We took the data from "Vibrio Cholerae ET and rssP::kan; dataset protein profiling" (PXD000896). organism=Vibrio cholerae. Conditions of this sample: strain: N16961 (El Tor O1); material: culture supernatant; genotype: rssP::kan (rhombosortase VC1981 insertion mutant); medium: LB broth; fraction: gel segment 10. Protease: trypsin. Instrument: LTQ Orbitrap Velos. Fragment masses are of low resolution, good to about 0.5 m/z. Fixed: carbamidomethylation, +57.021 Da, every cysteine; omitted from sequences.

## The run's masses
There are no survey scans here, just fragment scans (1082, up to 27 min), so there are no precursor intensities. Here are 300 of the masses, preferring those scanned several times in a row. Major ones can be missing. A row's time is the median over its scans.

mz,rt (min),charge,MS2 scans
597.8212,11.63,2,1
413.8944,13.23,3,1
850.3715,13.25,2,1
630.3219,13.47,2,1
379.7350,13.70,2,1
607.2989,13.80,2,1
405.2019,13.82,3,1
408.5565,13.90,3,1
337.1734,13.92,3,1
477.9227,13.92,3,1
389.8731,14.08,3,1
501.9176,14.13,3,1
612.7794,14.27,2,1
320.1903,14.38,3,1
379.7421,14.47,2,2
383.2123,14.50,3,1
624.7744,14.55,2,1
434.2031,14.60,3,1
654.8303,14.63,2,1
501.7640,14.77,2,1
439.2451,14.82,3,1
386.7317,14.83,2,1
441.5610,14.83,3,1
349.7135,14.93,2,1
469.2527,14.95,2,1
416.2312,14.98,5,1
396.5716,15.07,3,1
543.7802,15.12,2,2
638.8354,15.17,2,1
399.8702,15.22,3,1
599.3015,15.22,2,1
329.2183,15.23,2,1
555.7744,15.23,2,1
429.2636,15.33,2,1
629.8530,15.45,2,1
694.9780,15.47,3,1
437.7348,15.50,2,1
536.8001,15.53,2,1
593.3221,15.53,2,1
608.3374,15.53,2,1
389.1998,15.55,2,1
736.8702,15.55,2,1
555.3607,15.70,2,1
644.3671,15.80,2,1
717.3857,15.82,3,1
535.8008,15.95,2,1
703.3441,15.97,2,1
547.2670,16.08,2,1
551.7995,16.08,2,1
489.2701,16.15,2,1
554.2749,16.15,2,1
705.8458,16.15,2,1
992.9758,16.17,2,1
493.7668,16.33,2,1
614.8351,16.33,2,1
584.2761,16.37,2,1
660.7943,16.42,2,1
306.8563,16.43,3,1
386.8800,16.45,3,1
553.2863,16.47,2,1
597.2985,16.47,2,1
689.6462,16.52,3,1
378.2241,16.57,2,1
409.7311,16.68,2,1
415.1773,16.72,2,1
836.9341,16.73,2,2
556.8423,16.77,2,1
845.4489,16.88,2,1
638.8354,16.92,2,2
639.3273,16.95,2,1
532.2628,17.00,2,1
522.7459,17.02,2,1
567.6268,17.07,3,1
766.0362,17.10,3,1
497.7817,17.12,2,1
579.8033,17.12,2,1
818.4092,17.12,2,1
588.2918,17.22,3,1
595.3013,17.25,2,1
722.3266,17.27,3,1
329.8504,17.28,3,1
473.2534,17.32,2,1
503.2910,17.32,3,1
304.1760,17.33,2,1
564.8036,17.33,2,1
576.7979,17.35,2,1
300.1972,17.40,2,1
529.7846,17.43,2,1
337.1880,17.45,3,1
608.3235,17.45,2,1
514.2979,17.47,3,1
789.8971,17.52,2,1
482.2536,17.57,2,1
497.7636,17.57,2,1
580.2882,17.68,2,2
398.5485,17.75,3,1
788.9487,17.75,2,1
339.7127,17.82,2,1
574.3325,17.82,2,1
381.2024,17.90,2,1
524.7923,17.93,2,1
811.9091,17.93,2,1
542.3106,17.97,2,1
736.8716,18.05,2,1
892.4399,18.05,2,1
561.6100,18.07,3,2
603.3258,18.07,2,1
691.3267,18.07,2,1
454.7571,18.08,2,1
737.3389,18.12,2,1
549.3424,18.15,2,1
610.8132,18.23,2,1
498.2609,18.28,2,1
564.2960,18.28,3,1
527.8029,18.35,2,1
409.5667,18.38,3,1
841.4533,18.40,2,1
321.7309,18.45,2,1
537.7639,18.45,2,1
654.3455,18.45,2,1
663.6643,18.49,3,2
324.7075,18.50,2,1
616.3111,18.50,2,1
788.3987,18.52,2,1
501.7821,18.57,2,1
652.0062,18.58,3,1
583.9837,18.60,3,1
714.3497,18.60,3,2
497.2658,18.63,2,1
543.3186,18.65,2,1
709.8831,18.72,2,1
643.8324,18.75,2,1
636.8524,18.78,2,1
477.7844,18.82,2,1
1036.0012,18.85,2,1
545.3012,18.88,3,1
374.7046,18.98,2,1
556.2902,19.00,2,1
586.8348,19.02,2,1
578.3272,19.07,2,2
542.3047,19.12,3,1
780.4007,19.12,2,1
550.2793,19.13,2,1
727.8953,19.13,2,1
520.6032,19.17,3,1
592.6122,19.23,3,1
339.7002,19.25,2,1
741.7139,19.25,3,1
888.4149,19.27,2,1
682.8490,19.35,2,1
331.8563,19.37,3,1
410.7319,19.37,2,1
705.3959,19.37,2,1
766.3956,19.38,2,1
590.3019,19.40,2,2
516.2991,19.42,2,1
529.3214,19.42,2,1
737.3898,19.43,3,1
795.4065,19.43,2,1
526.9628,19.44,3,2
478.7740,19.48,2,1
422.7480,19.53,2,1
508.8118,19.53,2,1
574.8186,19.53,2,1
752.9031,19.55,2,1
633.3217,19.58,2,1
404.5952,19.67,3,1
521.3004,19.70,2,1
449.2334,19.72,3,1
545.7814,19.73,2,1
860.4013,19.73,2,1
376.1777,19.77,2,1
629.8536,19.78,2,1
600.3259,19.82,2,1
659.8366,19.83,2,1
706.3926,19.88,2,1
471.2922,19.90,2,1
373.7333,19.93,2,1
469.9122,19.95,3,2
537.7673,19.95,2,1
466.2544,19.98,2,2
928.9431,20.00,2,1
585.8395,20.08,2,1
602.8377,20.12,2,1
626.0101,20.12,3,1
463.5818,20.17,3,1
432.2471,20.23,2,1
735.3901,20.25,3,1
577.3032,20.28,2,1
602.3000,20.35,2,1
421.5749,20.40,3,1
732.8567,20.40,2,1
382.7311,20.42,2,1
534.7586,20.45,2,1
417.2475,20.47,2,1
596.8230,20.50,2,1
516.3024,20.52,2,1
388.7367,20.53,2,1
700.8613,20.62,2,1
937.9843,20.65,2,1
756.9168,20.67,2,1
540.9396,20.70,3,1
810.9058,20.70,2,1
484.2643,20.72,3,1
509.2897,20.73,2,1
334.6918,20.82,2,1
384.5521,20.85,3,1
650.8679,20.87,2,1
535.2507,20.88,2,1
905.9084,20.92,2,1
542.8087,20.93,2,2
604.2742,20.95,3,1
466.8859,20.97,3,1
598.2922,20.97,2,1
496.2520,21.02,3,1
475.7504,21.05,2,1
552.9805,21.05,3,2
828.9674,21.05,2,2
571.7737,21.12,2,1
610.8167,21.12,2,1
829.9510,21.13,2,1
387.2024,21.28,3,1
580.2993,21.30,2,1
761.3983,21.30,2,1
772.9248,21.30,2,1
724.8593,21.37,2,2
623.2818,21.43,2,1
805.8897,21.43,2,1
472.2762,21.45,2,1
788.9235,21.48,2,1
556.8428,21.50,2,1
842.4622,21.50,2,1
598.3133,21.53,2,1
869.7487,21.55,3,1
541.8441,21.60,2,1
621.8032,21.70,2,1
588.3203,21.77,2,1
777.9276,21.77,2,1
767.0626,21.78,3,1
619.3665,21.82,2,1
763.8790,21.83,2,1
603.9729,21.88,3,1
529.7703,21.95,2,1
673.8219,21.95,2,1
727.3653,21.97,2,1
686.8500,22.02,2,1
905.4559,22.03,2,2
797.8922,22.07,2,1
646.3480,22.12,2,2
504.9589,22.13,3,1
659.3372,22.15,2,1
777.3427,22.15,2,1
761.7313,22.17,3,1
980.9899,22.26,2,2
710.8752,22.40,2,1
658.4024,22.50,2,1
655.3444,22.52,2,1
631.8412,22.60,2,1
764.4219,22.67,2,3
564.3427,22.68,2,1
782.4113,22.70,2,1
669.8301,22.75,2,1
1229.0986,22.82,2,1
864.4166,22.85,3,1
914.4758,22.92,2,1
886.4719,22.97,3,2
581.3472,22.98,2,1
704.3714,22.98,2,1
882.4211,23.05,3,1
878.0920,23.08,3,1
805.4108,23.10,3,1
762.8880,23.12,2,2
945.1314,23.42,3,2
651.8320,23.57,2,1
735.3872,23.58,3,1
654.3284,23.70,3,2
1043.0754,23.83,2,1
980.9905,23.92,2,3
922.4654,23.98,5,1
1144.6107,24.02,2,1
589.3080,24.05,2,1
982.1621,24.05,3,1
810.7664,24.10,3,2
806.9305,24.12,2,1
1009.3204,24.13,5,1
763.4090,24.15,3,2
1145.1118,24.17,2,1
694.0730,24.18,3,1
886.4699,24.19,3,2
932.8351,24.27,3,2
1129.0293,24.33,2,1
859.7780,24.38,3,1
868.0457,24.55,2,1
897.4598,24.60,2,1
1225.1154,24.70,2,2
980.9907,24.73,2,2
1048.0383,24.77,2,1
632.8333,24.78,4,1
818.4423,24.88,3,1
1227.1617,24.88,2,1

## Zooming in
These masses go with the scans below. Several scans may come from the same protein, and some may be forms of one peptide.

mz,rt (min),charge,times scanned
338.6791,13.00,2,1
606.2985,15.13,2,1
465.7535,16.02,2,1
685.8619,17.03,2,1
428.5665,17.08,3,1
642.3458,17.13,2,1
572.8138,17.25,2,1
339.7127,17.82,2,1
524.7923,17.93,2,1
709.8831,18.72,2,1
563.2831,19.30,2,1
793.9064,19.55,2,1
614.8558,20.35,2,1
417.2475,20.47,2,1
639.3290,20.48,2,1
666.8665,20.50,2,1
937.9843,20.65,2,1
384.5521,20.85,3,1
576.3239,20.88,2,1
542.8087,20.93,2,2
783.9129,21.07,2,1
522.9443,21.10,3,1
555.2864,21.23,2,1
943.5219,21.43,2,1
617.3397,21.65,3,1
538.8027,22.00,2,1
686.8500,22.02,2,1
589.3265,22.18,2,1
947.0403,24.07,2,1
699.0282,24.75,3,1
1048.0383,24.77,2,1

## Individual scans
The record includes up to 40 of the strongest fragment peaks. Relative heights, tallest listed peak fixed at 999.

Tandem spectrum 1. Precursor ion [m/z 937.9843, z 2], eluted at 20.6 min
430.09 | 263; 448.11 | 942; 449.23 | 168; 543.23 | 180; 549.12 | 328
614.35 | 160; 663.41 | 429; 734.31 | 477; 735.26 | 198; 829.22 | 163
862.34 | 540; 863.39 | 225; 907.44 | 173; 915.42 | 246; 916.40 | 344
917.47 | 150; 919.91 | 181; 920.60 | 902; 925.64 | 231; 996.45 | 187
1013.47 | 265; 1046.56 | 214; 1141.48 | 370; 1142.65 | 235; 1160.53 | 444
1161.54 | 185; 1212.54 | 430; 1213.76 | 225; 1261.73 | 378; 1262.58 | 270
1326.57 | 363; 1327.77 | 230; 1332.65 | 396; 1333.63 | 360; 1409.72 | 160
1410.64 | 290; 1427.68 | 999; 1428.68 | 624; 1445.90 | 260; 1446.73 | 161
Rank 1: NSEVIATNIAQANTPGFK
Match confidence: very strong
Fragment annotation:
- 1427.68: b14
- 448.11: y4
- 1428.68: b14 iso1
- 862.34: y8
- 734.31: y7
- 1160.53: y11
- 1212.54: b12
- 663.41: y6
- 1332.65: y13
- 1261.73: y12
- 1141.48: b11
- 1326.57: b13
- 1333.63: y13 iso1
- 916.40: y9-NH3
- 549.12: y5
- 1410.64: b14-NH3
- 1262.58: y12 iso1
- 1013.47: b10
- 430.09: b4
- 1445.90: y14
- 915.42: y9-H2O
- 1142.65: b11 iso1
- 1327.77: b13 iso1
- 863.39: y8 iso1
- 1046.56: y10
- 735.26: y7 iso1
- 996.45: b10-NH3
- 1161.54: y11 iso1
- 543.23: b5
- 449.23: y4 iso1
- 829.22: b8
- 1446.73: y14 iso1
- 614.35: b6
- 1409.72: b14-H2O
- 917.47: y9-NH3 iso1

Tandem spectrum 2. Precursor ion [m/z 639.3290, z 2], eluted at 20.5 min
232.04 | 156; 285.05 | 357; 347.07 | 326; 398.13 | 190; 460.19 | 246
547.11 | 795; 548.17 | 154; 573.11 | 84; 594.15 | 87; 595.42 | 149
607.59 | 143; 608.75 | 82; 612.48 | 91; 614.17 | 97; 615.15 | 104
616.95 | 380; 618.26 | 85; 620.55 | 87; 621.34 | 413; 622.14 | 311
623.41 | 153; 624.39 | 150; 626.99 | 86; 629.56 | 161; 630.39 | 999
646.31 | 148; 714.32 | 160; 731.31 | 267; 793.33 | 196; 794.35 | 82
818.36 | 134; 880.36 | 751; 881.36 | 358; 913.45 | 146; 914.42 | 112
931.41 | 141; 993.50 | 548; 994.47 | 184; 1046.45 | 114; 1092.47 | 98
Rank 1: ANVLSM[Oxidation]VSIDGR
Match confidence: very strong
Fragment annotation:
- 630.39: precursor-H2O++
- 547.11: y5
- 880.36: y8
- 993.50: y9
- 881.36: y8 iso1
- 285.05: b3
- 347.07: y3
- 731.31: b7
- 460.19: y4
- 793.33: y7
- 398.13: b4
- 994.47: y9 iso1
- 714.32: b7-NH3
- 232.04: y2
- 548.17: y5 iso1
- 646.31: y6
- 913.45: b9-H2O
- 931.41: b9
- 818.36: b8
- 1046.45: b10
- 615.15: b6-NH3
- 1092.47: y10
- 614.17: b6-H2O
- 794.35: y7 iso1

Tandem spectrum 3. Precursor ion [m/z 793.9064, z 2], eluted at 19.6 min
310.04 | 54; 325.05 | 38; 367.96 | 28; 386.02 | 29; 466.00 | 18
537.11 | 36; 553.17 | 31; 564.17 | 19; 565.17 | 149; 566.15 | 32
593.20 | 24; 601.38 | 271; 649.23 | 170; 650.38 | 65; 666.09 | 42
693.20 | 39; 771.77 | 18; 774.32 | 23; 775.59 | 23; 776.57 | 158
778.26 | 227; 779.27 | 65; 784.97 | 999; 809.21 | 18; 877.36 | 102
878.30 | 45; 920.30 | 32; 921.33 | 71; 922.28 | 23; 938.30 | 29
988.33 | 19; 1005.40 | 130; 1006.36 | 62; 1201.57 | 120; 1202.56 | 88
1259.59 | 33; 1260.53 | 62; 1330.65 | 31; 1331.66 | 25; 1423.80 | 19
Rank 1: QQEPVQVEPIEYK
Match confidence: very strong
Fragment annotation:
- 784.97: precursor-H2O++
- 601.38: y10++
- 778.26: y6
- 649.23: y5
- 565.17: b5-NH3
- 1005.40: y8
- 1201.57: y10
- 877.36: y7
- 1202.56: y10 iso1
- 921.33: b8-NH3
- 779.27: y6 iso1
- 650.38: y5 iso1
- 1006.36: y8 iso1
- 1260.53: b11-NH3
- 310.04: y2
- 878.30: y7 iso1
- 693.20: b6-NH3
- 1259.59: b11-H2O
- 920.30: b8-H2O
- 566.15: b5-NH3 iso1
- 1330.65: y11
- 553.17: y9++
- 386.02: b3
- 938.30: b8
- 367.96: b3-H2O
- 1331.66: y11 iso1
- 922.28: b8-NH3 iso1
- 564.17: b5-H2O
- 466.00: b4-NH3
- 809.21: b7

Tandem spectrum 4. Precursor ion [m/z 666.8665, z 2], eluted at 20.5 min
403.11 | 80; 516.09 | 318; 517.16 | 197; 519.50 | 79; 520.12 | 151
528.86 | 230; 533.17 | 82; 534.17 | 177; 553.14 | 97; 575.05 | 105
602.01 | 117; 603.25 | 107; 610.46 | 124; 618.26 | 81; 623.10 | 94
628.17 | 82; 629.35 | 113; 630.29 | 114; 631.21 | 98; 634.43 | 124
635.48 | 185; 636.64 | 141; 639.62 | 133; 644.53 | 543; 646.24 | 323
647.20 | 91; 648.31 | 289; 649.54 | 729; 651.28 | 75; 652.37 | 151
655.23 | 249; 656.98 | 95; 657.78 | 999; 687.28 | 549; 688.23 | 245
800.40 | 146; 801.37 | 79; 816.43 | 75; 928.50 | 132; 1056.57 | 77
Rank 1: LYQQLGLNEVR
Match confidence: very strong
Fragment annotation:
- 657.78: precursor-H2O++
- 687.28: y6
- 646.24: b5
- 516.09: b4-NH3
- 688.23: y6 iso1
- 528.86: y9++
- 517.16: y4
- 800.40: y7
- 928.50: y8
- 610.46: y10++
- 630.29: y5
- 629.35: b5-NH3
- 647.20: b5 iso1
- 533.17: b4
- 618.26: a5
- 403.11: y3
- 801.37: y7 iso1
- 1056.57: y9
- 816.43: b7

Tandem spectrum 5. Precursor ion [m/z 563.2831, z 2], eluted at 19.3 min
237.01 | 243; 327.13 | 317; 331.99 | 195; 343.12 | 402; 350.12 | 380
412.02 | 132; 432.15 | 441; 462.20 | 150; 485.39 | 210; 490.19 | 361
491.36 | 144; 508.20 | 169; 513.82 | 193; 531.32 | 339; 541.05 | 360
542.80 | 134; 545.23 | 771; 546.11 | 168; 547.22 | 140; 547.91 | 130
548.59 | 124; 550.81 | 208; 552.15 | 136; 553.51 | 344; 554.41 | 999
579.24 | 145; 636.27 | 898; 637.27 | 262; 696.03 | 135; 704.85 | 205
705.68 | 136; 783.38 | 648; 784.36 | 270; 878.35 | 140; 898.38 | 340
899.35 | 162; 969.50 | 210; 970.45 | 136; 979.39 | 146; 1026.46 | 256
Rank 1: VGADFGAM[Oxidation]LTK
Match confidence: very strong
Fragment annotation:
- 554.41: precursor-H2O++
- 636.27: y6
- 783.38: y7
- 343.12: b4
- 490.19: b5
- 898.38: y8
- 784.36: y7 iso1
- 637.27: y6 iso1
- 1026.46: y10
- 969.50: y9
- 485.39: y9++
- 513.82: y10++
- 508.20: y4
- 899.35: y8 iso1
- 462.20: a5
- 979.39: b10
- 579.24: y5
- 491.36: b5 iso1
- 878.35: b9
- 547.22: b6
- 970.45: y9 iso1

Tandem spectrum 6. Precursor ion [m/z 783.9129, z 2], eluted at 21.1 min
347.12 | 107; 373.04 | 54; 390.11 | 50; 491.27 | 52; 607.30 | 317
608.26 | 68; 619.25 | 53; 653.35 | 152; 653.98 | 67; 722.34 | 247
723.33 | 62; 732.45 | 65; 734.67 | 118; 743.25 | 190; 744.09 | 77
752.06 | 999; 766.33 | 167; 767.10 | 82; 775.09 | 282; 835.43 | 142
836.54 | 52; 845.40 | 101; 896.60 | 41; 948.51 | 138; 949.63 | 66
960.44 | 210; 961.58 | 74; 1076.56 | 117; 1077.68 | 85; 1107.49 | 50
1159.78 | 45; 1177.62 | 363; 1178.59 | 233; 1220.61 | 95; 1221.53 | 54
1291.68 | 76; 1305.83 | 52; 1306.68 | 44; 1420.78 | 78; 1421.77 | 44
Rank 1: M[Oxidation]NKTQLIDFIAEK
Match confidence: very strong
Fragment annotation:
- 1177.62: y10
- 607.30: y5
- 775.09: precursor-H2O++
- 722.34: y6
- 1178.59: y10 iso1
- 960.44: b8
- 653.35: y11++
- 835.43: y7
- 948.51: y8
- 1076.56: y9
- 347.12: y3
- 845.40: b7
- 1220.61: b10
- 1077.68: y9 iso1
- 1420.78: b12
- 1291.68: b11
- 961.58: b8 iso1
- 608.26: y5 iso1
- 949.63: y8 iso1
- 732.45: b6
- 723.33: y6 iso1
- 1221.53: b10 iso1
- 373.04: b3-NH3
- 619.25: b5
- 1305.83: y11
- 491.27: b4
- 836.54: y7 iso1
- 390.11: b3
- 1107.49: b9
- 1421.77: b12 iso1
- 1306.68: y11 iso1

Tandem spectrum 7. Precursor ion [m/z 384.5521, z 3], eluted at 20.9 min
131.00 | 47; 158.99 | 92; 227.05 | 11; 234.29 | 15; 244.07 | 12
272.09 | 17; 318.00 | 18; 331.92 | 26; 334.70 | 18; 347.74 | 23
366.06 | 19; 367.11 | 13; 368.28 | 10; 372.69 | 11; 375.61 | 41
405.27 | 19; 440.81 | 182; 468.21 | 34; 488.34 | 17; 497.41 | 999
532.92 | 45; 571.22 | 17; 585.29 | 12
Rank 1: SALADLLSHPK
Match confidence: very strong
Fragment annotation:
- 497.41: y9++
- 440.81: y8++
- 158.99: b2
- 131.00: a2
- 532.92: y10++
- 468.21: y4
- 331.92: y9+++
- 347.74: y6++
- 571.22: b6

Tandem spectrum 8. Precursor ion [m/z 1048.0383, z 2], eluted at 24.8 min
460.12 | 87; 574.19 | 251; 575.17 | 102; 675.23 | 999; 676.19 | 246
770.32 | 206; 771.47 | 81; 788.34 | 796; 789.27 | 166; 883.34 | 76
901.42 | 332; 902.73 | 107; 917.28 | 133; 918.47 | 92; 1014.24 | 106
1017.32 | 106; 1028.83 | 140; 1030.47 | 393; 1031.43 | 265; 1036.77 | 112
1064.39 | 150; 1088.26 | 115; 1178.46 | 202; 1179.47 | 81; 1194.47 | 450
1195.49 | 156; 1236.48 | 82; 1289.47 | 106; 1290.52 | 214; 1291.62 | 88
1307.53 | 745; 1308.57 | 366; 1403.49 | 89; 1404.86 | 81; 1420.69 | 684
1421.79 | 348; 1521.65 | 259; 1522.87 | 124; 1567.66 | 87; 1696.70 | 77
Rank 1: DLAVEFIENYLLTNDGLR
Match confidence: very strong
Fragment annotation:
- 675.23: y6 or b6
- 788.34: y7 or b7
- 1307.53: y11
- 1420.69: y12
- 1194.47: b10
- 1308.57: y11 iso1
- 1421.79: y12 iso1
- 901.42: y8
- 1031.43: b9
- 1521.65: b13
- 574.19: y5
- 1290.52: b11-NH3 or y11-NH3
- 770.32: b7-H2O or y7-H2O
- 1178.46: y10
- 1195.49: b10 iso1
- 1064.39: y9
- 917.28: b8
- 1289.47: b11-H2O or y11-H2O
- 575.17: y5 iso1
- 918.47: b8 iso1
- 460.12: y4
- 1567.66: y13
- 1179.47: y10 iso1
- 1696.70: y14
- 883.34: y8-H2O

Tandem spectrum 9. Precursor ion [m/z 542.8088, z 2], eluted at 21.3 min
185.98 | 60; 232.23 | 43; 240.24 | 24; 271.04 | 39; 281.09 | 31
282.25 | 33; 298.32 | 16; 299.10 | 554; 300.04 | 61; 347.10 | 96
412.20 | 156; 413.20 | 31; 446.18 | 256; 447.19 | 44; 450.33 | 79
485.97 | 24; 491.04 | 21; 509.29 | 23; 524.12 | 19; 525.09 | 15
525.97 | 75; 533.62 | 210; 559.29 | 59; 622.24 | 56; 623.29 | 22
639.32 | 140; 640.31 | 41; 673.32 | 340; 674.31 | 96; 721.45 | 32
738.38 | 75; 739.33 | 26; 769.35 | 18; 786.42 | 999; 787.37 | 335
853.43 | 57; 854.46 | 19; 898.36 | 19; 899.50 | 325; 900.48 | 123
Rank 1: NAIINIVDGR
Match confidence: very strong
Fragment annotation:
- 786.42: y7
- 299.10: b3
- 673.32: y6
- 787.37: y7 iso1
- 899.50: y8
- 446.18: y4
- 533.62: precursor-H2O++
- 412.20: b4
- 639.32: b6
- 900.48: y8 iso1
- 347.10: y3
- 674.31: y6 iso1
- 450.33: y8++
- 738.38: b7
- 185.98: b2
- 559.29: y5
- 853.43: b8
- 622.24: b6-NH3
- 447.19: y4 iso1
- 232.23: y2
- 640.31: b6 iso1
- 721.45: b7-NH3
- 413.20: b4 iso1
- 281.09: b3-H2O
- 739.33: b7 iso1
- 485.97: y9++
- 509.29: b5-NH3
- 623.29: b6-NH3 iso1
- 854.46: b8 iso1
- 769.35: y7-NH3

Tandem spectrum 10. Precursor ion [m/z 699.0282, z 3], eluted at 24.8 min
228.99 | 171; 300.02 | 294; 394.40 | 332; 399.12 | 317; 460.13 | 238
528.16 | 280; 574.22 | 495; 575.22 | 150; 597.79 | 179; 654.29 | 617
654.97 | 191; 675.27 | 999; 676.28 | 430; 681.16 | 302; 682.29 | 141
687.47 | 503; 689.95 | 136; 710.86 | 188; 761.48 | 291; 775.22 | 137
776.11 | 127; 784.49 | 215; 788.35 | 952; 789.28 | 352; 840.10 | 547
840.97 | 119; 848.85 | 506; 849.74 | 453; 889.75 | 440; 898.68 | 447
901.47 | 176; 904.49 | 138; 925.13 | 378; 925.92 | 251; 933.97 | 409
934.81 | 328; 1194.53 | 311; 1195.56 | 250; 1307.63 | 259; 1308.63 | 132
Same neutral mass as scan 8, in a different charge state and at about the same time. Recurring here: scan 8's b10, y4, y5 and y8.
Rank 1: DLAVEFIENYLLTNDGLR
Match confidence: very strong
Fragment annotation:
- 675.27: y6 or b6
- 788.35: y7 or b7
- 654.29: y11++ or b11++
- 848.85: y14++
- 574.22: y5
- 898.68: y15++
- 933.97: y16++
- 399.12: b4
- 1194.53: b10
- 300.02: b3
- 761.48: b13++
- 528.16: b5
- 1307.63: y11 or b11
- 1195.56: b10 iso1
- 460.13: y4
- 784.49: y13++
- 710.86: y12++ or b12++
- 597.79: b10++
- 901.47: y8
- 228.99: b2
- 575.22: y5 iso1
- 904.49: b16++

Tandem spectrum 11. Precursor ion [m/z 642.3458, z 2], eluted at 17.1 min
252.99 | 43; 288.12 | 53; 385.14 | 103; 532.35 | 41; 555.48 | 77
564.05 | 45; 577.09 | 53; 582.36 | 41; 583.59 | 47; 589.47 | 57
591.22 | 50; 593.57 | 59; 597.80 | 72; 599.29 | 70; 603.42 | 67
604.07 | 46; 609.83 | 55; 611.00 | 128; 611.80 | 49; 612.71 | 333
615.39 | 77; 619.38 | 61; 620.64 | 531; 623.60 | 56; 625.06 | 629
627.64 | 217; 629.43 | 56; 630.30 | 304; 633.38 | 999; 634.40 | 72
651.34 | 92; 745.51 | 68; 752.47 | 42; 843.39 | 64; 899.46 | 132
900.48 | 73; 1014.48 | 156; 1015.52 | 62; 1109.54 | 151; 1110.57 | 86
Rank 1: LRDFTPLHER
Match confidence: very strong
Fragment annotation:
- 1014.48: y8
- 1109.54: b9
- 899.46: y7
- 385.14: b3
- 651.34: y5
- 1110.57: b9 iso1
- 615.39: b5-H2O
- 900.48: y7 iso1
- 843.39: b7
- 1015.52: y8 iso1
- 752.47: y6
- 532.35: b4

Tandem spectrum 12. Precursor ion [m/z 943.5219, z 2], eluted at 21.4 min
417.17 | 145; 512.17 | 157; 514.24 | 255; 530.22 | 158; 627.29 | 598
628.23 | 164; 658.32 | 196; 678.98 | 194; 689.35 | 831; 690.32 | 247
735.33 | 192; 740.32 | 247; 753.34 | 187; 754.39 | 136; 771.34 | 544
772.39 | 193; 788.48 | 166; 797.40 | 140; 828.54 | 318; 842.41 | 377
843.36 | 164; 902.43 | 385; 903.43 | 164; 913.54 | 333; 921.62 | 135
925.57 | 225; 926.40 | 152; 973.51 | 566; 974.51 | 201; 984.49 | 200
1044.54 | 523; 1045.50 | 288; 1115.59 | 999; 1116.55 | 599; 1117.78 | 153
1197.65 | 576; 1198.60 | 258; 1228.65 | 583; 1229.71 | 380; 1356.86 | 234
Rank 1: TGEEIKIAAANVPAFVAGK
Match confidence: very strong
Fragment annotation:
- 1115.59: y12
- 689.35: y7
- 1116.55: y12 iso1
- 1228.65: y13
- 1197.65: b12
- 973.51: y10
- 771.34: b7
- 1044.54: y11
- 902.43: y9
- 1229.71: y13 iso1
- 842.41: b8
- 913.54: b9
- 1045.50: y11 iso1
- 1198.60: b12 iso1
- 690.32: y7 iso1
- 1356.86: y14
- 974.51: y10 iso1
- 984.49: b10
- 658.32: b6
- 678.98: y14++
- 772.39: b7 iso1
- 735.33: y15++
- 753.34: b7-H2O
- 788.48: y8
- 903.43: y9 iso1
- 843.36: b8 iso1
- 530.22: b5
- 512.17: b5-H2O
- 417.17: b4

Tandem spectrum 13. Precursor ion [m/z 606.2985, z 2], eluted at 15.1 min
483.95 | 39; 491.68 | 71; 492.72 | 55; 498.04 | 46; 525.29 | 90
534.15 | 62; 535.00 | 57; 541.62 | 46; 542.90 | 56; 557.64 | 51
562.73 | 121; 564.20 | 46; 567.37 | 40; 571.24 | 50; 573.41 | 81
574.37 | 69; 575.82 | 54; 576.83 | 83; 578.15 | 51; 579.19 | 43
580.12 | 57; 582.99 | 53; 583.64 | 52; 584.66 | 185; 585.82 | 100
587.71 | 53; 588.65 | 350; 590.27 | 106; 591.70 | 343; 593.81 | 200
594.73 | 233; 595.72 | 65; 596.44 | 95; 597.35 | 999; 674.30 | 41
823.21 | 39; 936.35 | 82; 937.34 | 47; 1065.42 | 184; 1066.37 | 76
Rank 1: SGTYERELEK
Match confidence: very strong
Fragment annotation:
- 597.35: precursor-H2O++
- 1065.42: b9
- 562.73: y9++
- 936.35: b8
- 1066.37: b9 iso1
- 937.34: b8 iso1
- 674.30: y5
- 823.21: b7
- 483.95: y7++

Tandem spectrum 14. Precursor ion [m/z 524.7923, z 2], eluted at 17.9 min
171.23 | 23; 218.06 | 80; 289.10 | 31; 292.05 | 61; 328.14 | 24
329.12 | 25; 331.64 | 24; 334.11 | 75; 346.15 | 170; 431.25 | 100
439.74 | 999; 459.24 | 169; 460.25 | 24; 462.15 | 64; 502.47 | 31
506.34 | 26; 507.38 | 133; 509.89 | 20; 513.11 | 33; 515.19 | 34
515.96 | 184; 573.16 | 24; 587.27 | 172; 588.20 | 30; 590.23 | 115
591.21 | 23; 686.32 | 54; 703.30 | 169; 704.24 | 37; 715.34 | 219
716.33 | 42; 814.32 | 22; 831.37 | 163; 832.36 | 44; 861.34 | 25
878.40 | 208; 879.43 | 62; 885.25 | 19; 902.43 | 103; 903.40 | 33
Rank 1: GIYQQIQAK
Match confidence: very strong
Fragment annotation:
- 439.74: y7++
- 715.34: y6
- 878.40: y7
- 515.96: precursor-H2O++
- 587.27: y5
- 346.15: y3
- 459.24: y4
- 703.30: b6
- 831.37: b7
- 590.23: b5
- 902.43: b8
- 218.06: y2
- 334.11: b3
- 462.15: b4
- 879.43: y7 iso1
- 686.32: b6-NH3
- 832.36: b7 iso1
- 716.33: y6 iso1
- 704.24: b6 iso1
- 903.40: b8 iso1
- 588.20: y5 iso1
- 861.34: y7-NH3
- 329.12: y3-NH3
- 328.14: y3-H2O
- 460.25: y4 iso1
- 573.16: b5-NH3
- 591.21: b5 iso1
- 814.32: b7-NH3
- 885.25: b8-NH3

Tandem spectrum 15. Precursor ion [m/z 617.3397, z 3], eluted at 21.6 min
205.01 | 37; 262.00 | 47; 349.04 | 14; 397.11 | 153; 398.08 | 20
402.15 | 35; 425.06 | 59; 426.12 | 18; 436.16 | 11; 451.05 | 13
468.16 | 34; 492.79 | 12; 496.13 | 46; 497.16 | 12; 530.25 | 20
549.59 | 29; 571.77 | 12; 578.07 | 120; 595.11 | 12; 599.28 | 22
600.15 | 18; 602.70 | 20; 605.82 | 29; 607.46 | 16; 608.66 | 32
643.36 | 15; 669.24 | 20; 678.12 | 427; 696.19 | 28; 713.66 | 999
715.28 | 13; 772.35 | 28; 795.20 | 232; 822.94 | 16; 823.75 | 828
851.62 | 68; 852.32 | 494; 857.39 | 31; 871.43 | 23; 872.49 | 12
Rank 1: FGGYAEAGLLVEIKPSAK
Match confidence: very strong
Fragment annotation:
- 713.66: y14++
- 823.75: y16++
- 852.32: b17++ or y17++
- 678.12: y13++
- 795.20: y15++
- 397.11: a4
- 578.07: y11++
- 425.06: b4
- 262.00: b3
- 496.13: b5
- 205.01: b2
- 402.15: y4
- 468.16: a5
- 772.35: y7
- 696.19: b7
- 871.43: y8
- 530.25: y5
- 426.12: b4 iso1
- 872.49: y8 iso1
- 497.16: b5 iso1

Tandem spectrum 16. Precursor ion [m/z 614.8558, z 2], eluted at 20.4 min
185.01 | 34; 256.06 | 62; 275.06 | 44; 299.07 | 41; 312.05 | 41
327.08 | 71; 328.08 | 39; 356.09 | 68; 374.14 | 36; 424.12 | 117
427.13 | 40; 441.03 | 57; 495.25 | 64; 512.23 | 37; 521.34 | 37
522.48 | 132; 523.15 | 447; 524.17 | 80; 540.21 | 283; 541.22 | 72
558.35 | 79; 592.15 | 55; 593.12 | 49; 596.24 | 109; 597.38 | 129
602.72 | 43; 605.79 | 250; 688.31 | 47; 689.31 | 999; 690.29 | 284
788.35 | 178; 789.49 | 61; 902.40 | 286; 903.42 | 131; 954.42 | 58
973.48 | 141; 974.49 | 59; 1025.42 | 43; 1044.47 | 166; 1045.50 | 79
Compared with scan 12, the neutral mass is about 657.33 Da lighter. Recurring here: scan 12's y7, y8, y9, y10 and y11. Moved by the same mass: that scan's b8 to 185.01 (b2 here), b9 to 256.06 (b3 here), b10 to 327.08 (b4 here), b12 to 540.21 (b6 here).
Rank 1: IAAANVPAFVAGK
Match confidence: very strong
Fragment annotation:
- 689.31: y7
- 523.15: b6-NH3 or y11++
- 902.40: y9
- 540.21: b6
- 605.79: precursor-H2O++
- 788.35: y8
- 1044.47: y11
- 973.48: y10
- 903.42: y9 iso1
- 424.12: b5-NH3
- 558.35: y12++
- 1045.50: y11 iso1
- 541.22: b6 iso1
- 327.08: b4
- 356.09: y4-H2O
- 256.06: b3
- 789.49: y8 iso1
- 974.49: y10 iso1
- 954.42: b10
- 441.03: b5
- 592.15: y6
- 275.06: y3
- 1025.42: b11
- 299.07: a4
- 512.23: a6
- 521.34: y5
- 374.14: y4
- 185.01: b2

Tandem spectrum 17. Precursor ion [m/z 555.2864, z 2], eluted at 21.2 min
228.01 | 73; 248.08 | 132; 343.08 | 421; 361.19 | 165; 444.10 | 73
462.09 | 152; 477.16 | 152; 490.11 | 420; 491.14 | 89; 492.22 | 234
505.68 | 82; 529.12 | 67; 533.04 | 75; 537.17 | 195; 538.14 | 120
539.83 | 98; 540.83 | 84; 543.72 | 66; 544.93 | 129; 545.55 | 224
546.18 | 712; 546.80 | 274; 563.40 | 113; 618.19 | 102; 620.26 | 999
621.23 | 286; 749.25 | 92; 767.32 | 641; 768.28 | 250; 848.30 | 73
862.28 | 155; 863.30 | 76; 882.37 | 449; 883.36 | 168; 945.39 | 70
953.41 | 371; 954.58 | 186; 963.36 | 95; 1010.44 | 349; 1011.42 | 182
Compared with scan 5, this peptide measures about 15.99 Da lighter. Shared peaks include that scan's b4 and b5. Shifted by that mass: scan 5's b9 to 862.28, b10 to 963.36, y4 to 492.22, y5 to 563.40, y6 to 620.26.
Rank 1: VGADFGAMLTK
Match confidence: very strong
Fragment annotation:
- 620.26: y6
- 546.18: precursor-H2O++
- 767.32: y7
- 882.37: y8
- 343.08: b4
- 490.11: b5
- 953.41: y9
- 1010.44: y10
- 621.23: y6 iso1
- 768.28: y7 iso1
- 492.22: y4
- 954.58: y9 iso1
- 1011.42: y10 iso1
- 883.36: y8 iso1
- 361.19: y3
- 862.28: b9
- 477.16: y9++
- 248.08: y2
- 563.40: y5
- 618.19: b7
- 963.36: b10
- 749.25: b8
- 491.14: b5 iso1
- 505.68: y10++
- 863.30: b9 iso1
- 228.01: b3
- 945.39: b10-H2O
- 529.12: b6-H2O

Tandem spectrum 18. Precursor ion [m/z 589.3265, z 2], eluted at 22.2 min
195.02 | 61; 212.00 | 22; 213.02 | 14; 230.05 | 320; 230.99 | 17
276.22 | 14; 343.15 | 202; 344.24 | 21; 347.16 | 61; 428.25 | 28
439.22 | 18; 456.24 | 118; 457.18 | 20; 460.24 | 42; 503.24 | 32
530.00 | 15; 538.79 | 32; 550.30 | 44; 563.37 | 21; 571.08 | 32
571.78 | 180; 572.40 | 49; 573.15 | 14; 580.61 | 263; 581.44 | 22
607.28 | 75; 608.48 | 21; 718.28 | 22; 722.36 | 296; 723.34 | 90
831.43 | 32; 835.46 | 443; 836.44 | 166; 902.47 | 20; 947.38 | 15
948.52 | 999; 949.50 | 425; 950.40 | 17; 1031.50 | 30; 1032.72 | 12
Compared with scan 6, the neutral mass is about 389.17 Da lighter. The peaks in common include that scan's y3, y5, y6, y7 and y8. Moved by the same mass: that scan's b5 to 230.05 (b2 here), b6 to 343.15 (b3 here), b7 to 456.24 (b4 here), b9 to 718.28 (b6 here), b10 to 831.43 (b7 here).
Rank 1: TQLIDFIAEK
Match confidence: very strong
Fragment annotation:
- 948.52: y8
- 835.46: y7
- 949.50: y8 iso1
- 230.05: b2
- 722.36: y6
- 580.61: precursor-H2O++
- 343.15: b3
- 836.44: y7 iso1
- 456.24: b4
- 723.34: y6 iso1
- 607.28: y5
- 347.16: y3
- 460.24: y4
- 538.79: y9++
- 831.43: b7
- 1031.50: b9
- 428.25: a4
- 212.00: b2-H2O
- 718.28: b6
- 608.48: y5 iso1
- 902.47: b8
- 457.18: b4 iso1
- 439.22: b4-NH3

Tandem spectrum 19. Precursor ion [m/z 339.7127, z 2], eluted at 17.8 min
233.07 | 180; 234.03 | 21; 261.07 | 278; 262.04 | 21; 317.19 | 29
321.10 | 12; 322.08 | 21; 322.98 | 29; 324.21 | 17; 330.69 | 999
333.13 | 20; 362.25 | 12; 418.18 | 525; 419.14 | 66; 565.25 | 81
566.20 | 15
Rank 1: no reliable match

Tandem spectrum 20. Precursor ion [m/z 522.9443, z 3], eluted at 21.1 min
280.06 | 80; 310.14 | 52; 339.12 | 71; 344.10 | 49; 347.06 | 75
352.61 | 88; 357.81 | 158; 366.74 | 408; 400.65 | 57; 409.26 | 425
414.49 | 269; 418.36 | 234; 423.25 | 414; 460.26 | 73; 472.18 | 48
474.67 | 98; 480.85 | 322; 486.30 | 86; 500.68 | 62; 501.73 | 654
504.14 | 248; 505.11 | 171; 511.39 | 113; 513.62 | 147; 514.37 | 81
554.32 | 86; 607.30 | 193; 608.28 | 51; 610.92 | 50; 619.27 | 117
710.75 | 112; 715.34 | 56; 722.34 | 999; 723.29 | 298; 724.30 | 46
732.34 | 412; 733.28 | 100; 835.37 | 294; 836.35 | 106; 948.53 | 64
Same neutral mass as scan 6, at another charge and at about the same time. The peaks in common include that scan's b5, b6, y3, y5, y6, y7 and y8.
Rank 1: M[Oxidation]NKTQLIDFIAEK
Match confidence: very strong
Fragment annotation:
- 722.34: y6
- 409.26: y7-H2O++
- 423.25: b7++
- 732.34: b6
- 366.74: b6++
- 480.85: b8++
- 723.29: y6 iso1
- 835.37: y7
- 418.36: y7++
- 607.30: y5
- 357.81: b6-H2O++
- 619.27: b5
- 710.75: b12++ or y12++
- 836.35: y7 iso1
- 733.28: b6 iso1
- 474.67: y8++
- 352.61: y6-H2O++
- 554.32: b9++
- 347.06: y3
- 460.26: y4
- 948.53: y8
- 715.34: b6-NH3
- 310.14: b5++
- 608.28: y5 iso1
- 610.92: b10++

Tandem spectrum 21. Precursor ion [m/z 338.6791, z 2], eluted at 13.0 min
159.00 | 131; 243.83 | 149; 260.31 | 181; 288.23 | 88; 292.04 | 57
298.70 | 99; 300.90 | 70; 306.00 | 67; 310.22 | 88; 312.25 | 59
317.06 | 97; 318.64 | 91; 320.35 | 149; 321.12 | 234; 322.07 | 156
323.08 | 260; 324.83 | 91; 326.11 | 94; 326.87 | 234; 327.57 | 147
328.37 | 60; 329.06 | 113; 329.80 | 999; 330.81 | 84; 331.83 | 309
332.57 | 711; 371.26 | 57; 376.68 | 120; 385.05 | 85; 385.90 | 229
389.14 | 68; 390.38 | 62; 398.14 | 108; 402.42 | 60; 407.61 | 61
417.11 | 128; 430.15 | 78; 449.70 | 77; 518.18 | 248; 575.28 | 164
Rank 1: no peptide assigned

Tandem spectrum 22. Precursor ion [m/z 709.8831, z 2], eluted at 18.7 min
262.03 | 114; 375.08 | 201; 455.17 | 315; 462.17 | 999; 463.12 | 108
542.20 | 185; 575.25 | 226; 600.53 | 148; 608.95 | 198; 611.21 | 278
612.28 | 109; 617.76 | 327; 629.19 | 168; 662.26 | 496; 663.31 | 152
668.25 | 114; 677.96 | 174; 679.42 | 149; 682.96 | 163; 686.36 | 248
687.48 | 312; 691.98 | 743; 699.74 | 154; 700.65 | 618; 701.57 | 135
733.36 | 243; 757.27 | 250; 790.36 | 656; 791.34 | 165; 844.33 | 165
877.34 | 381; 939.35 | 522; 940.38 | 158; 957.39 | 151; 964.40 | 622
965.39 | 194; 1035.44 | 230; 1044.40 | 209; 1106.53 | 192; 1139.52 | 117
Rank 1: ALQAASSGASISLSR
Match confidence: very strong
Fragment annotation:
- 462.17: y4
- 790.36: y8
- 964.40: y10
- 700.65: precursor-H2O++
- 939.35: b11-H2O
- 662.26: y6
- 877.34: y9
- 617.76: y13++
- 455.17: b5
- 611.21: b7-H2O
- 757.27: b9
- 686.36: b8
- 733.36: y7
- 1035.44: y11
- 575.25: y5
- 1044.40: b12
- 375.08: y3
- 965.39: y10 iso1
- 1106.53: y12
- 542.20: b6
- 629.19: b7
- 791.34: y8 iso1
- 844.33: b10
- 663.31: y6 iso1
- 957.39: b11
- 1139.52: b13-H2O
- 262.03: y2
- 668.25: b8-H2O
- 612.28: b7-H2O iso1
- 463.12: y4 iso1

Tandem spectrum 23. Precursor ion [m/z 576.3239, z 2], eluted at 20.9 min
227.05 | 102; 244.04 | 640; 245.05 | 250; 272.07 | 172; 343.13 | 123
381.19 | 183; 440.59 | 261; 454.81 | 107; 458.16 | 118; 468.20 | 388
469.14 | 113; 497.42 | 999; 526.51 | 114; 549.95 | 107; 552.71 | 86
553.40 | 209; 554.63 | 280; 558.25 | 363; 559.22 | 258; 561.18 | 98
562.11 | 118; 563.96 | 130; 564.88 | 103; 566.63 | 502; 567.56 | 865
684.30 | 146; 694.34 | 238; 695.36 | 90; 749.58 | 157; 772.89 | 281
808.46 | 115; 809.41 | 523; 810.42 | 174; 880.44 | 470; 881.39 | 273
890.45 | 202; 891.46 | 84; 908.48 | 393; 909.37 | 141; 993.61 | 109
Rank 1: SALADLLSHPK
Match confidence: very strong
Fragment annotation:
- 497.42: y9++
- 567.56: precursor-H2O++
- 244.04: y2 or a3
- 809.41: y7
- 880.44: y8
- 908.48: b9
- 468.20: y4
- 881.39: y8 iso1
- 694.34: y6
- 890.45: b9-H2O
- 381.19: y3
- 810.42: y7 iso1
- 272.07: b3
- 684.30: b7
- 909.37: b9 iso1
- 343.13: b4
- 458.16: b5
- 469.14: y4 iso1
- 993.61: y9
- 454.81: b9++
- 227.05: y2-NH3
- 695.36: y6 iso1
- 891.46: b9-H2O iso1

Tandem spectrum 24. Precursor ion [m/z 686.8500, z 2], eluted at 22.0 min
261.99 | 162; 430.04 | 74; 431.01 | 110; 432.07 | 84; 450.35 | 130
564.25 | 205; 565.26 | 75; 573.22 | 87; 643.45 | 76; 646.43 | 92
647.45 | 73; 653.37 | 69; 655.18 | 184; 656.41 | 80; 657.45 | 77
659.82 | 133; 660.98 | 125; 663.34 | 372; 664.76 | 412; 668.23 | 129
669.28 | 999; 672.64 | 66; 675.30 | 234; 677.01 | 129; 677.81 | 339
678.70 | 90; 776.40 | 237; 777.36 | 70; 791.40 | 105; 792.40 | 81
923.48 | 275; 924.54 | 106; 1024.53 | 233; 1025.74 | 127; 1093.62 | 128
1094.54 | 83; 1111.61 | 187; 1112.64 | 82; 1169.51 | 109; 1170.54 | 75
Rank 1: M[Oxidation]NSTFIVNFVGK
Match confidence: very strong
Fragment annotation:
- 663.34: y6
- 677.81: precursor-H2O++
- 923.48: y8
- 776.40: y7
- 1024.53: y9
- 564.25: y5
- 1111.61: y10
- 261.99: b2
- 450.35: y4
- 1093.62: y10-H2O
- 1169.51: b10
- 924.54: y8 iso1
- 791.40: b7-H2O
- 1112.64: y10 iso1
- 1170.54: b10 iso1
- 565.26: y5 iso1
- 777.36: y7 iso1

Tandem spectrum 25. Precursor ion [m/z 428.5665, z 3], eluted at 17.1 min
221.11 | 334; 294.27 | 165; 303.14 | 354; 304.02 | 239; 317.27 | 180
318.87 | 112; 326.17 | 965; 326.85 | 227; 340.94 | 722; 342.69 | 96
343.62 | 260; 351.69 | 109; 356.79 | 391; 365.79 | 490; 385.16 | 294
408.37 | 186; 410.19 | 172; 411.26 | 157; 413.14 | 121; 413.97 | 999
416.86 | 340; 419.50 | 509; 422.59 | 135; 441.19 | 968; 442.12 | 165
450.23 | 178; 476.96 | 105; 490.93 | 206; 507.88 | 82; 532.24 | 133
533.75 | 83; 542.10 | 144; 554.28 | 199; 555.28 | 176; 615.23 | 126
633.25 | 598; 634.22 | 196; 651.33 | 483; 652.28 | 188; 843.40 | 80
The same neutral mass as scan 11, at another charge and at about the same time. Shared peaks include that scan's b3, b4, b7 and y5.
Rank 1: LRDFTPLHER
Match confidence: very strong
Fragment annotation:
- 441.19: y3
- 326.17: y5++
- 633.25: b5
- 365.79: b6++
- 651.33: y5
- 356.79: b6-H2O++
- 221.11: y3++
- 385.16: b3
- 490.93: b8++
- 554.28: y4
- 634.22: b5 iso1
- 652.28: y5 iso1
- 317.27: b5++ or y5-H2O++
- 450.23: y7++
- 442.12: y3 iso1
- 532.24: b4
- 507.88: y8++
- 843.40: b7

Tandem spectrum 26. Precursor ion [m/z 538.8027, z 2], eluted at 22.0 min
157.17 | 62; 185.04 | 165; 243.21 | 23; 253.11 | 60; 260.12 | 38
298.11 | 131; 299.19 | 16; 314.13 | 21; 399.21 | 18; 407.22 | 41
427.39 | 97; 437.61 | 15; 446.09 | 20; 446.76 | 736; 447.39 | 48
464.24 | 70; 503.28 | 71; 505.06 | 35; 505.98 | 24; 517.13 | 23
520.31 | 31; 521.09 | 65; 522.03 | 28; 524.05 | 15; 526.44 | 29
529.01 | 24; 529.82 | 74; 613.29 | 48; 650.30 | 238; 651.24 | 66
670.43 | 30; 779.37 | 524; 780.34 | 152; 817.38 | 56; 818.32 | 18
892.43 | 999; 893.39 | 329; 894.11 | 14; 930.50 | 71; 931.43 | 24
Rank 1: ALLEDAGFLK
Match confidence: very strong
Fragment annotation:
- 892.43: y8
- 446.76: y8++
- 779.37: y7
- 893.39: y8 iso1
- 650.30: y6
- 185.04: b2
- 780.34: y7 iso1
- 298.11: b3
- 427.39: b4
- 529.82: precursor-H2O++
- 503.28: y9++
- 930.50: b9
- 464.24: y4
- 651.24: y6 iso1
- 157.17: a2
- 817.38: b8
- 613.29: b6
- 407.22: y3
- 260.12: y2
- 670.43: b7
- 931.43: b9 iso1
- 243.21: y2-NH3
- 399.21: a4
- 818.32: b8 iso1

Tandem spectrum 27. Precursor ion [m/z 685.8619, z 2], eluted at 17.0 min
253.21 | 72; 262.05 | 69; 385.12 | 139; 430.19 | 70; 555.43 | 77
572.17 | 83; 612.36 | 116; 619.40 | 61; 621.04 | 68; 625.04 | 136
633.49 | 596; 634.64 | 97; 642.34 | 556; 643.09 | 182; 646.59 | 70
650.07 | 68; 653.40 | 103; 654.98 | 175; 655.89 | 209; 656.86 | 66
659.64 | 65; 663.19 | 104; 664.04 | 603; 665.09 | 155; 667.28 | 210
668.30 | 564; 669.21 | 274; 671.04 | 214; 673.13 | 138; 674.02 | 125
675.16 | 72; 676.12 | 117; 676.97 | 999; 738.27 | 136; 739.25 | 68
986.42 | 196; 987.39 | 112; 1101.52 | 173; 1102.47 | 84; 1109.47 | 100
Relative to scan 11, this peptide measures about 87.03 Da heavier. Recurring here: scan 11's b3 and b9. Moved by the same mass: that scan's y5 to 738.27 (y6 here), y7 to 986.42 (y8 here), y8 to 1101.52 (y9 here).
Rank 1: LRDFTPLHERS
Match confidence: moderate
Fragment annotation:
- 676.97: precursor-H2O++
- 633.49: b10++
- 986.42: y8
- 1101.52: y9
- 385.12: b3
- 738.27: y6
- 987.39: y8 iso1
- 1109.47: b9
- 1102.47: y9 iso1
- 555.43: b9++
- 253.21: b2-NH3
- 262.05: y2
- 739.25: y6 iso1

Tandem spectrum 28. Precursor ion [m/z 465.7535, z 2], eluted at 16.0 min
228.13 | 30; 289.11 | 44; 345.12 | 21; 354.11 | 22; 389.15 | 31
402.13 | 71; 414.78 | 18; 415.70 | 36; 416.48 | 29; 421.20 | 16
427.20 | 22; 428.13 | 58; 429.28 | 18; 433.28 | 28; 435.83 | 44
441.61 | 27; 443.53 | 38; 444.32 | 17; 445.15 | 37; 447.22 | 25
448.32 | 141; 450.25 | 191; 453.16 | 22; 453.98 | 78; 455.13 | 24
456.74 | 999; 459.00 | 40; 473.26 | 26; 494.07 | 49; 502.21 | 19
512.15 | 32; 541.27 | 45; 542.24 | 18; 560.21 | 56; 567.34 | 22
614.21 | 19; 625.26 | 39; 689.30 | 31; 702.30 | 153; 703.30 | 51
Rank 1: QIESALNR
Match confidence: very strong
Fragment annotation:
- 456.74: precursor-H2O++
- 402.13: y3
- 560.21: y5
- 289.11: y2
- 625.26: b6-NH3
- 512.15: b5-NH3
- 689.30: y6
- 473.26: y4
- 354.11: b3-NH3

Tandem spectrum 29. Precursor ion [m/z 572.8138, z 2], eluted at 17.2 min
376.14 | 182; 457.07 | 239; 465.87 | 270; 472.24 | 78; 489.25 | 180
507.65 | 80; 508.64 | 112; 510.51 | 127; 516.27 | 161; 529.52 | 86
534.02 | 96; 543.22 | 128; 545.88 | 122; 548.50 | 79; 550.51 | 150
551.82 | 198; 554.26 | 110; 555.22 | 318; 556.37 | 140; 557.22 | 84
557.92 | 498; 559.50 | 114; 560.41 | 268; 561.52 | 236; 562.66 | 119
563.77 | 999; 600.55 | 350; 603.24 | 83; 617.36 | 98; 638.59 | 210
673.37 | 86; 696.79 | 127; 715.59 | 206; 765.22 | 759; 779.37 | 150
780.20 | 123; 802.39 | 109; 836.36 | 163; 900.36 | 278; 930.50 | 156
Rank 1: ITQEINGELK
Match confidence: very strong
Fragment annotation:
- 563.77: precursor-H2O++
- 465.87: y8++
- 560.41: y5
- 516.27: y9++
- 930.50: y8
- 802.39: y7
- 673.37: y6
- 472.24: b4

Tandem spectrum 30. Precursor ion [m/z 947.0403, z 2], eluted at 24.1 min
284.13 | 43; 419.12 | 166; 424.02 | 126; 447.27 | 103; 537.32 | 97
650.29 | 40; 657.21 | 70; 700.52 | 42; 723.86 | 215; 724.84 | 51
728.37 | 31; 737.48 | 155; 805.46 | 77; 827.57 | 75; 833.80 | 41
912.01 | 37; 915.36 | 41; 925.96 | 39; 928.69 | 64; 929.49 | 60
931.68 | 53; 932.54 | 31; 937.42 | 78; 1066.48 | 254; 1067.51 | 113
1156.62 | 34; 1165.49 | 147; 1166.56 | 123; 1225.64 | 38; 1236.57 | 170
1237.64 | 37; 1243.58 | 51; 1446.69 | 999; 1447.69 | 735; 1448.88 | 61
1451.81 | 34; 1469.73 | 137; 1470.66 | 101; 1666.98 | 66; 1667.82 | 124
Rank 1: IIGYPIAVESLSLIYNK
Match confidence: very strong
Fragment annotation:
- 1446.69: y13
- 1447.69: y13 iso1
- 1066.48: y9
- 723.86: y13++
- 1236.57: y11
- 419.12: a4
- 737.48: y6
- 1165.49: y10
- 1469.73: b14
- 424.02: y3
- 1166.56: y10 iso1
- 1067.51: y9 iso1
- 447.27: b4
- 1470.66: b14 iso1
- 537.32: y4
- 937.42: y8
- 805.46: y14++
- 827.57: b8
- 657.21: b6
- 1666.98: y15
- 1243.58: b12
- 284.13: b3
- 700.52: a7
- 833.80: y15++
- 650.29: y5
- 1225.64: b12-H2O
- 1237.64: y11 iso1
- 1451.81: b14-H2O
- 1156.62: b11
- 728.37: b7

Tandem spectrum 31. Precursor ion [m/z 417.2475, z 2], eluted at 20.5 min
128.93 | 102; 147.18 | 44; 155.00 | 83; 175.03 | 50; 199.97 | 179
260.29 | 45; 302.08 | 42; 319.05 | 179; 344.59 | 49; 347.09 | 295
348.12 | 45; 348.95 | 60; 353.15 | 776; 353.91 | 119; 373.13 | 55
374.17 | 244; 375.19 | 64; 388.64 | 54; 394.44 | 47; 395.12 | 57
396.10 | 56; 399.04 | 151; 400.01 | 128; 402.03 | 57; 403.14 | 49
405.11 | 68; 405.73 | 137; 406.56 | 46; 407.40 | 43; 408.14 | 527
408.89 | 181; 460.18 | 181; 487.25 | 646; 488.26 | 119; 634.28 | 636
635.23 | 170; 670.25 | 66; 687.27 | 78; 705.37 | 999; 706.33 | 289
Rank 1: GAAFLNIK
Match confidence: very strong
Fragment annotation:
- 705.37: y6
- 353.15: y6++
- 487.25: y4
- 634.28: y5
- 408.14: precursor-H2O++
- 347.09: b4
- 706.33: y6 iso1
- 374.17: y3
- 460.18: b5
- 199.97: b3
- 635.23: y5 iso1
- 488.26: y4 iso1
- 128.93: b2
- 687.27: b7
- 670.25: b7-NH3
- 375.19: y3 iso1
- 388.64: y7++
- 147.18: y1

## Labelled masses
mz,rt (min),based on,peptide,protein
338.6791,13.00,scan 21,unassigned,-
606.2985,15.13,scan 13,SGTYERELEK,VC_A0951 (or a close relative)
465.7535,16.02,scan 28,QIESALNR,Iron-regulated protein A (A0A656AB09)
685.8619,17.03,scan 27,LRDFTPLHERS (uncertain),"Citrate synthase (A0A5C9Q1C4), if the peptide is right"
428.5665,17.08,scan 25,LRDFTPLHER,Citrate synthase (A0A5C9Q1C4)
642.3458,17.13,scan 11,LRDFTPLHER,Citrate synthase (A0A5C9Q1C4)
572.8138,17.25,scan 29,ITQEINGELK,Transcriptional regulator (A0A0E4GKF6)
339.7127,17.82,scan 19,unassigned,-
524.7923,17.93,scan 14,GIYQQIQAK,ABC transporter substrate-binding protein (A0A5C9Q5B8)
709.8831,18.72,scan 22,ALQAASSGASISLSR,Flagellar basal body rod protein FlgB (Q9KQ07)
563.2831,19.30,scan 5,VGADFGAM[Oxidation]LTK,Possible flagellar protein; ORF2 (O30665)
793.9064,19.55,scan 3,QQEPVQVEPIEYK,Transcriptional regulator (A0A0E4GKF6)
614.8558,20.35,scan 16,IAAANVPAFVAGK,hupA
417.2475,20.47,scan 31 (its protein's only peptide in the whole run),GAAFLNIK,nagK (rests on one peptide)
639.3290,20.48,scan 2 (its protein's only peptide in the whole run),ANVLSM[Oxidation]VSIDGR,tolB (rests on one peptide)
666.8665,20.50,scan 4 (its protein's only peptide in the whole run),LYQQLGLNEVR,arsC (rests on one peptide)
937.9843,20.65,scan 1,NSEVIATNIAQANTPGFK,Flagellar basal body rod protein FlgB (Q9KQ07)
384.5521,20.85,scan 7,SALADLLSHPK,Iron-regulated protein A (A0A656AB09)
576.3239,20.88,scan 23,SALADLLSHPK,Iron-regulated protein A (A0A656AB09)
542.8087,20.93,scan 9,NAIINIVDGR,malE
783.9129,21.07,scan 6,M[Oxidation]NKTQLIDFIAEK,hupA
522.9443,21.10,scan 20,M[Oxidation]NKTQLIDFIAEK,hupA
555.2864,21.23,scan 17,VGADFGAMLTK,Possible flagellar protein; ORF2 (O30665)
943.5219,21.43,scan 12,TGEEIKIAAANVPAFVAGK,hupA
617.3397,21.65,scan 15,FGGYAEAGLLVEIKPSAK,malE
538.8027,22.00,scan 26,ALLEDAGFLK,ald
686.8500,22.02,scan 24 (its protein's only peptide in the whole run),M[Oxidation]NSTFIVNFVGK,Glycine cleavage system transcriptional repressor (A0A5B1C7D2) (rests on one peptide)
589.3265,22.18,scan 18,TQLIDFIAEK,hupA
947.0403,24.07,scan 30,IIGYPIAVESLSLIYNK,malE
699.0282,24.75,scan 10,DLAVEFIENYLLTNDGLR,malE
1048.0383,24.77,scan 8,DLAVEFIENYLLTNDGLR,malE

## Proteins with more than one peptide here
- Scans 1 and 22: 2 peptides of Flagellar basal body rod protein FlgB (VC_2200, Q9KQ07). These scans cover residues 22-39 and 48-62 of its 131 residues.
- Scans 3 and 29: 2 peptides of Transcriptional regulator (EYB64_06380, A0A0E4GKF6). These scans cover residues 13-25 and 46-55 of its 92 residues.
- Scans 6, 12, 16, 18 and 20: 4 peptides of DNA-binding protein HU-alpha (hupA, Q9KV83). These scans cover residues 1-13 and 65-83 of its 90 residues.
- Scans 7, 23 and 28: 2 peptides of Iron-regulated protein A (ERS013200_02845, A0A656AB09). These scans cover residues 148-166 of its 180 residues.
- Scans 8, 9, 10, 15 and 30: 4 peptides of Maltodextrin-binding protein (malE, K7SUD6). These scans cover residues 103-120, 139-155, 310-327 and 381-390 of its 406 residues.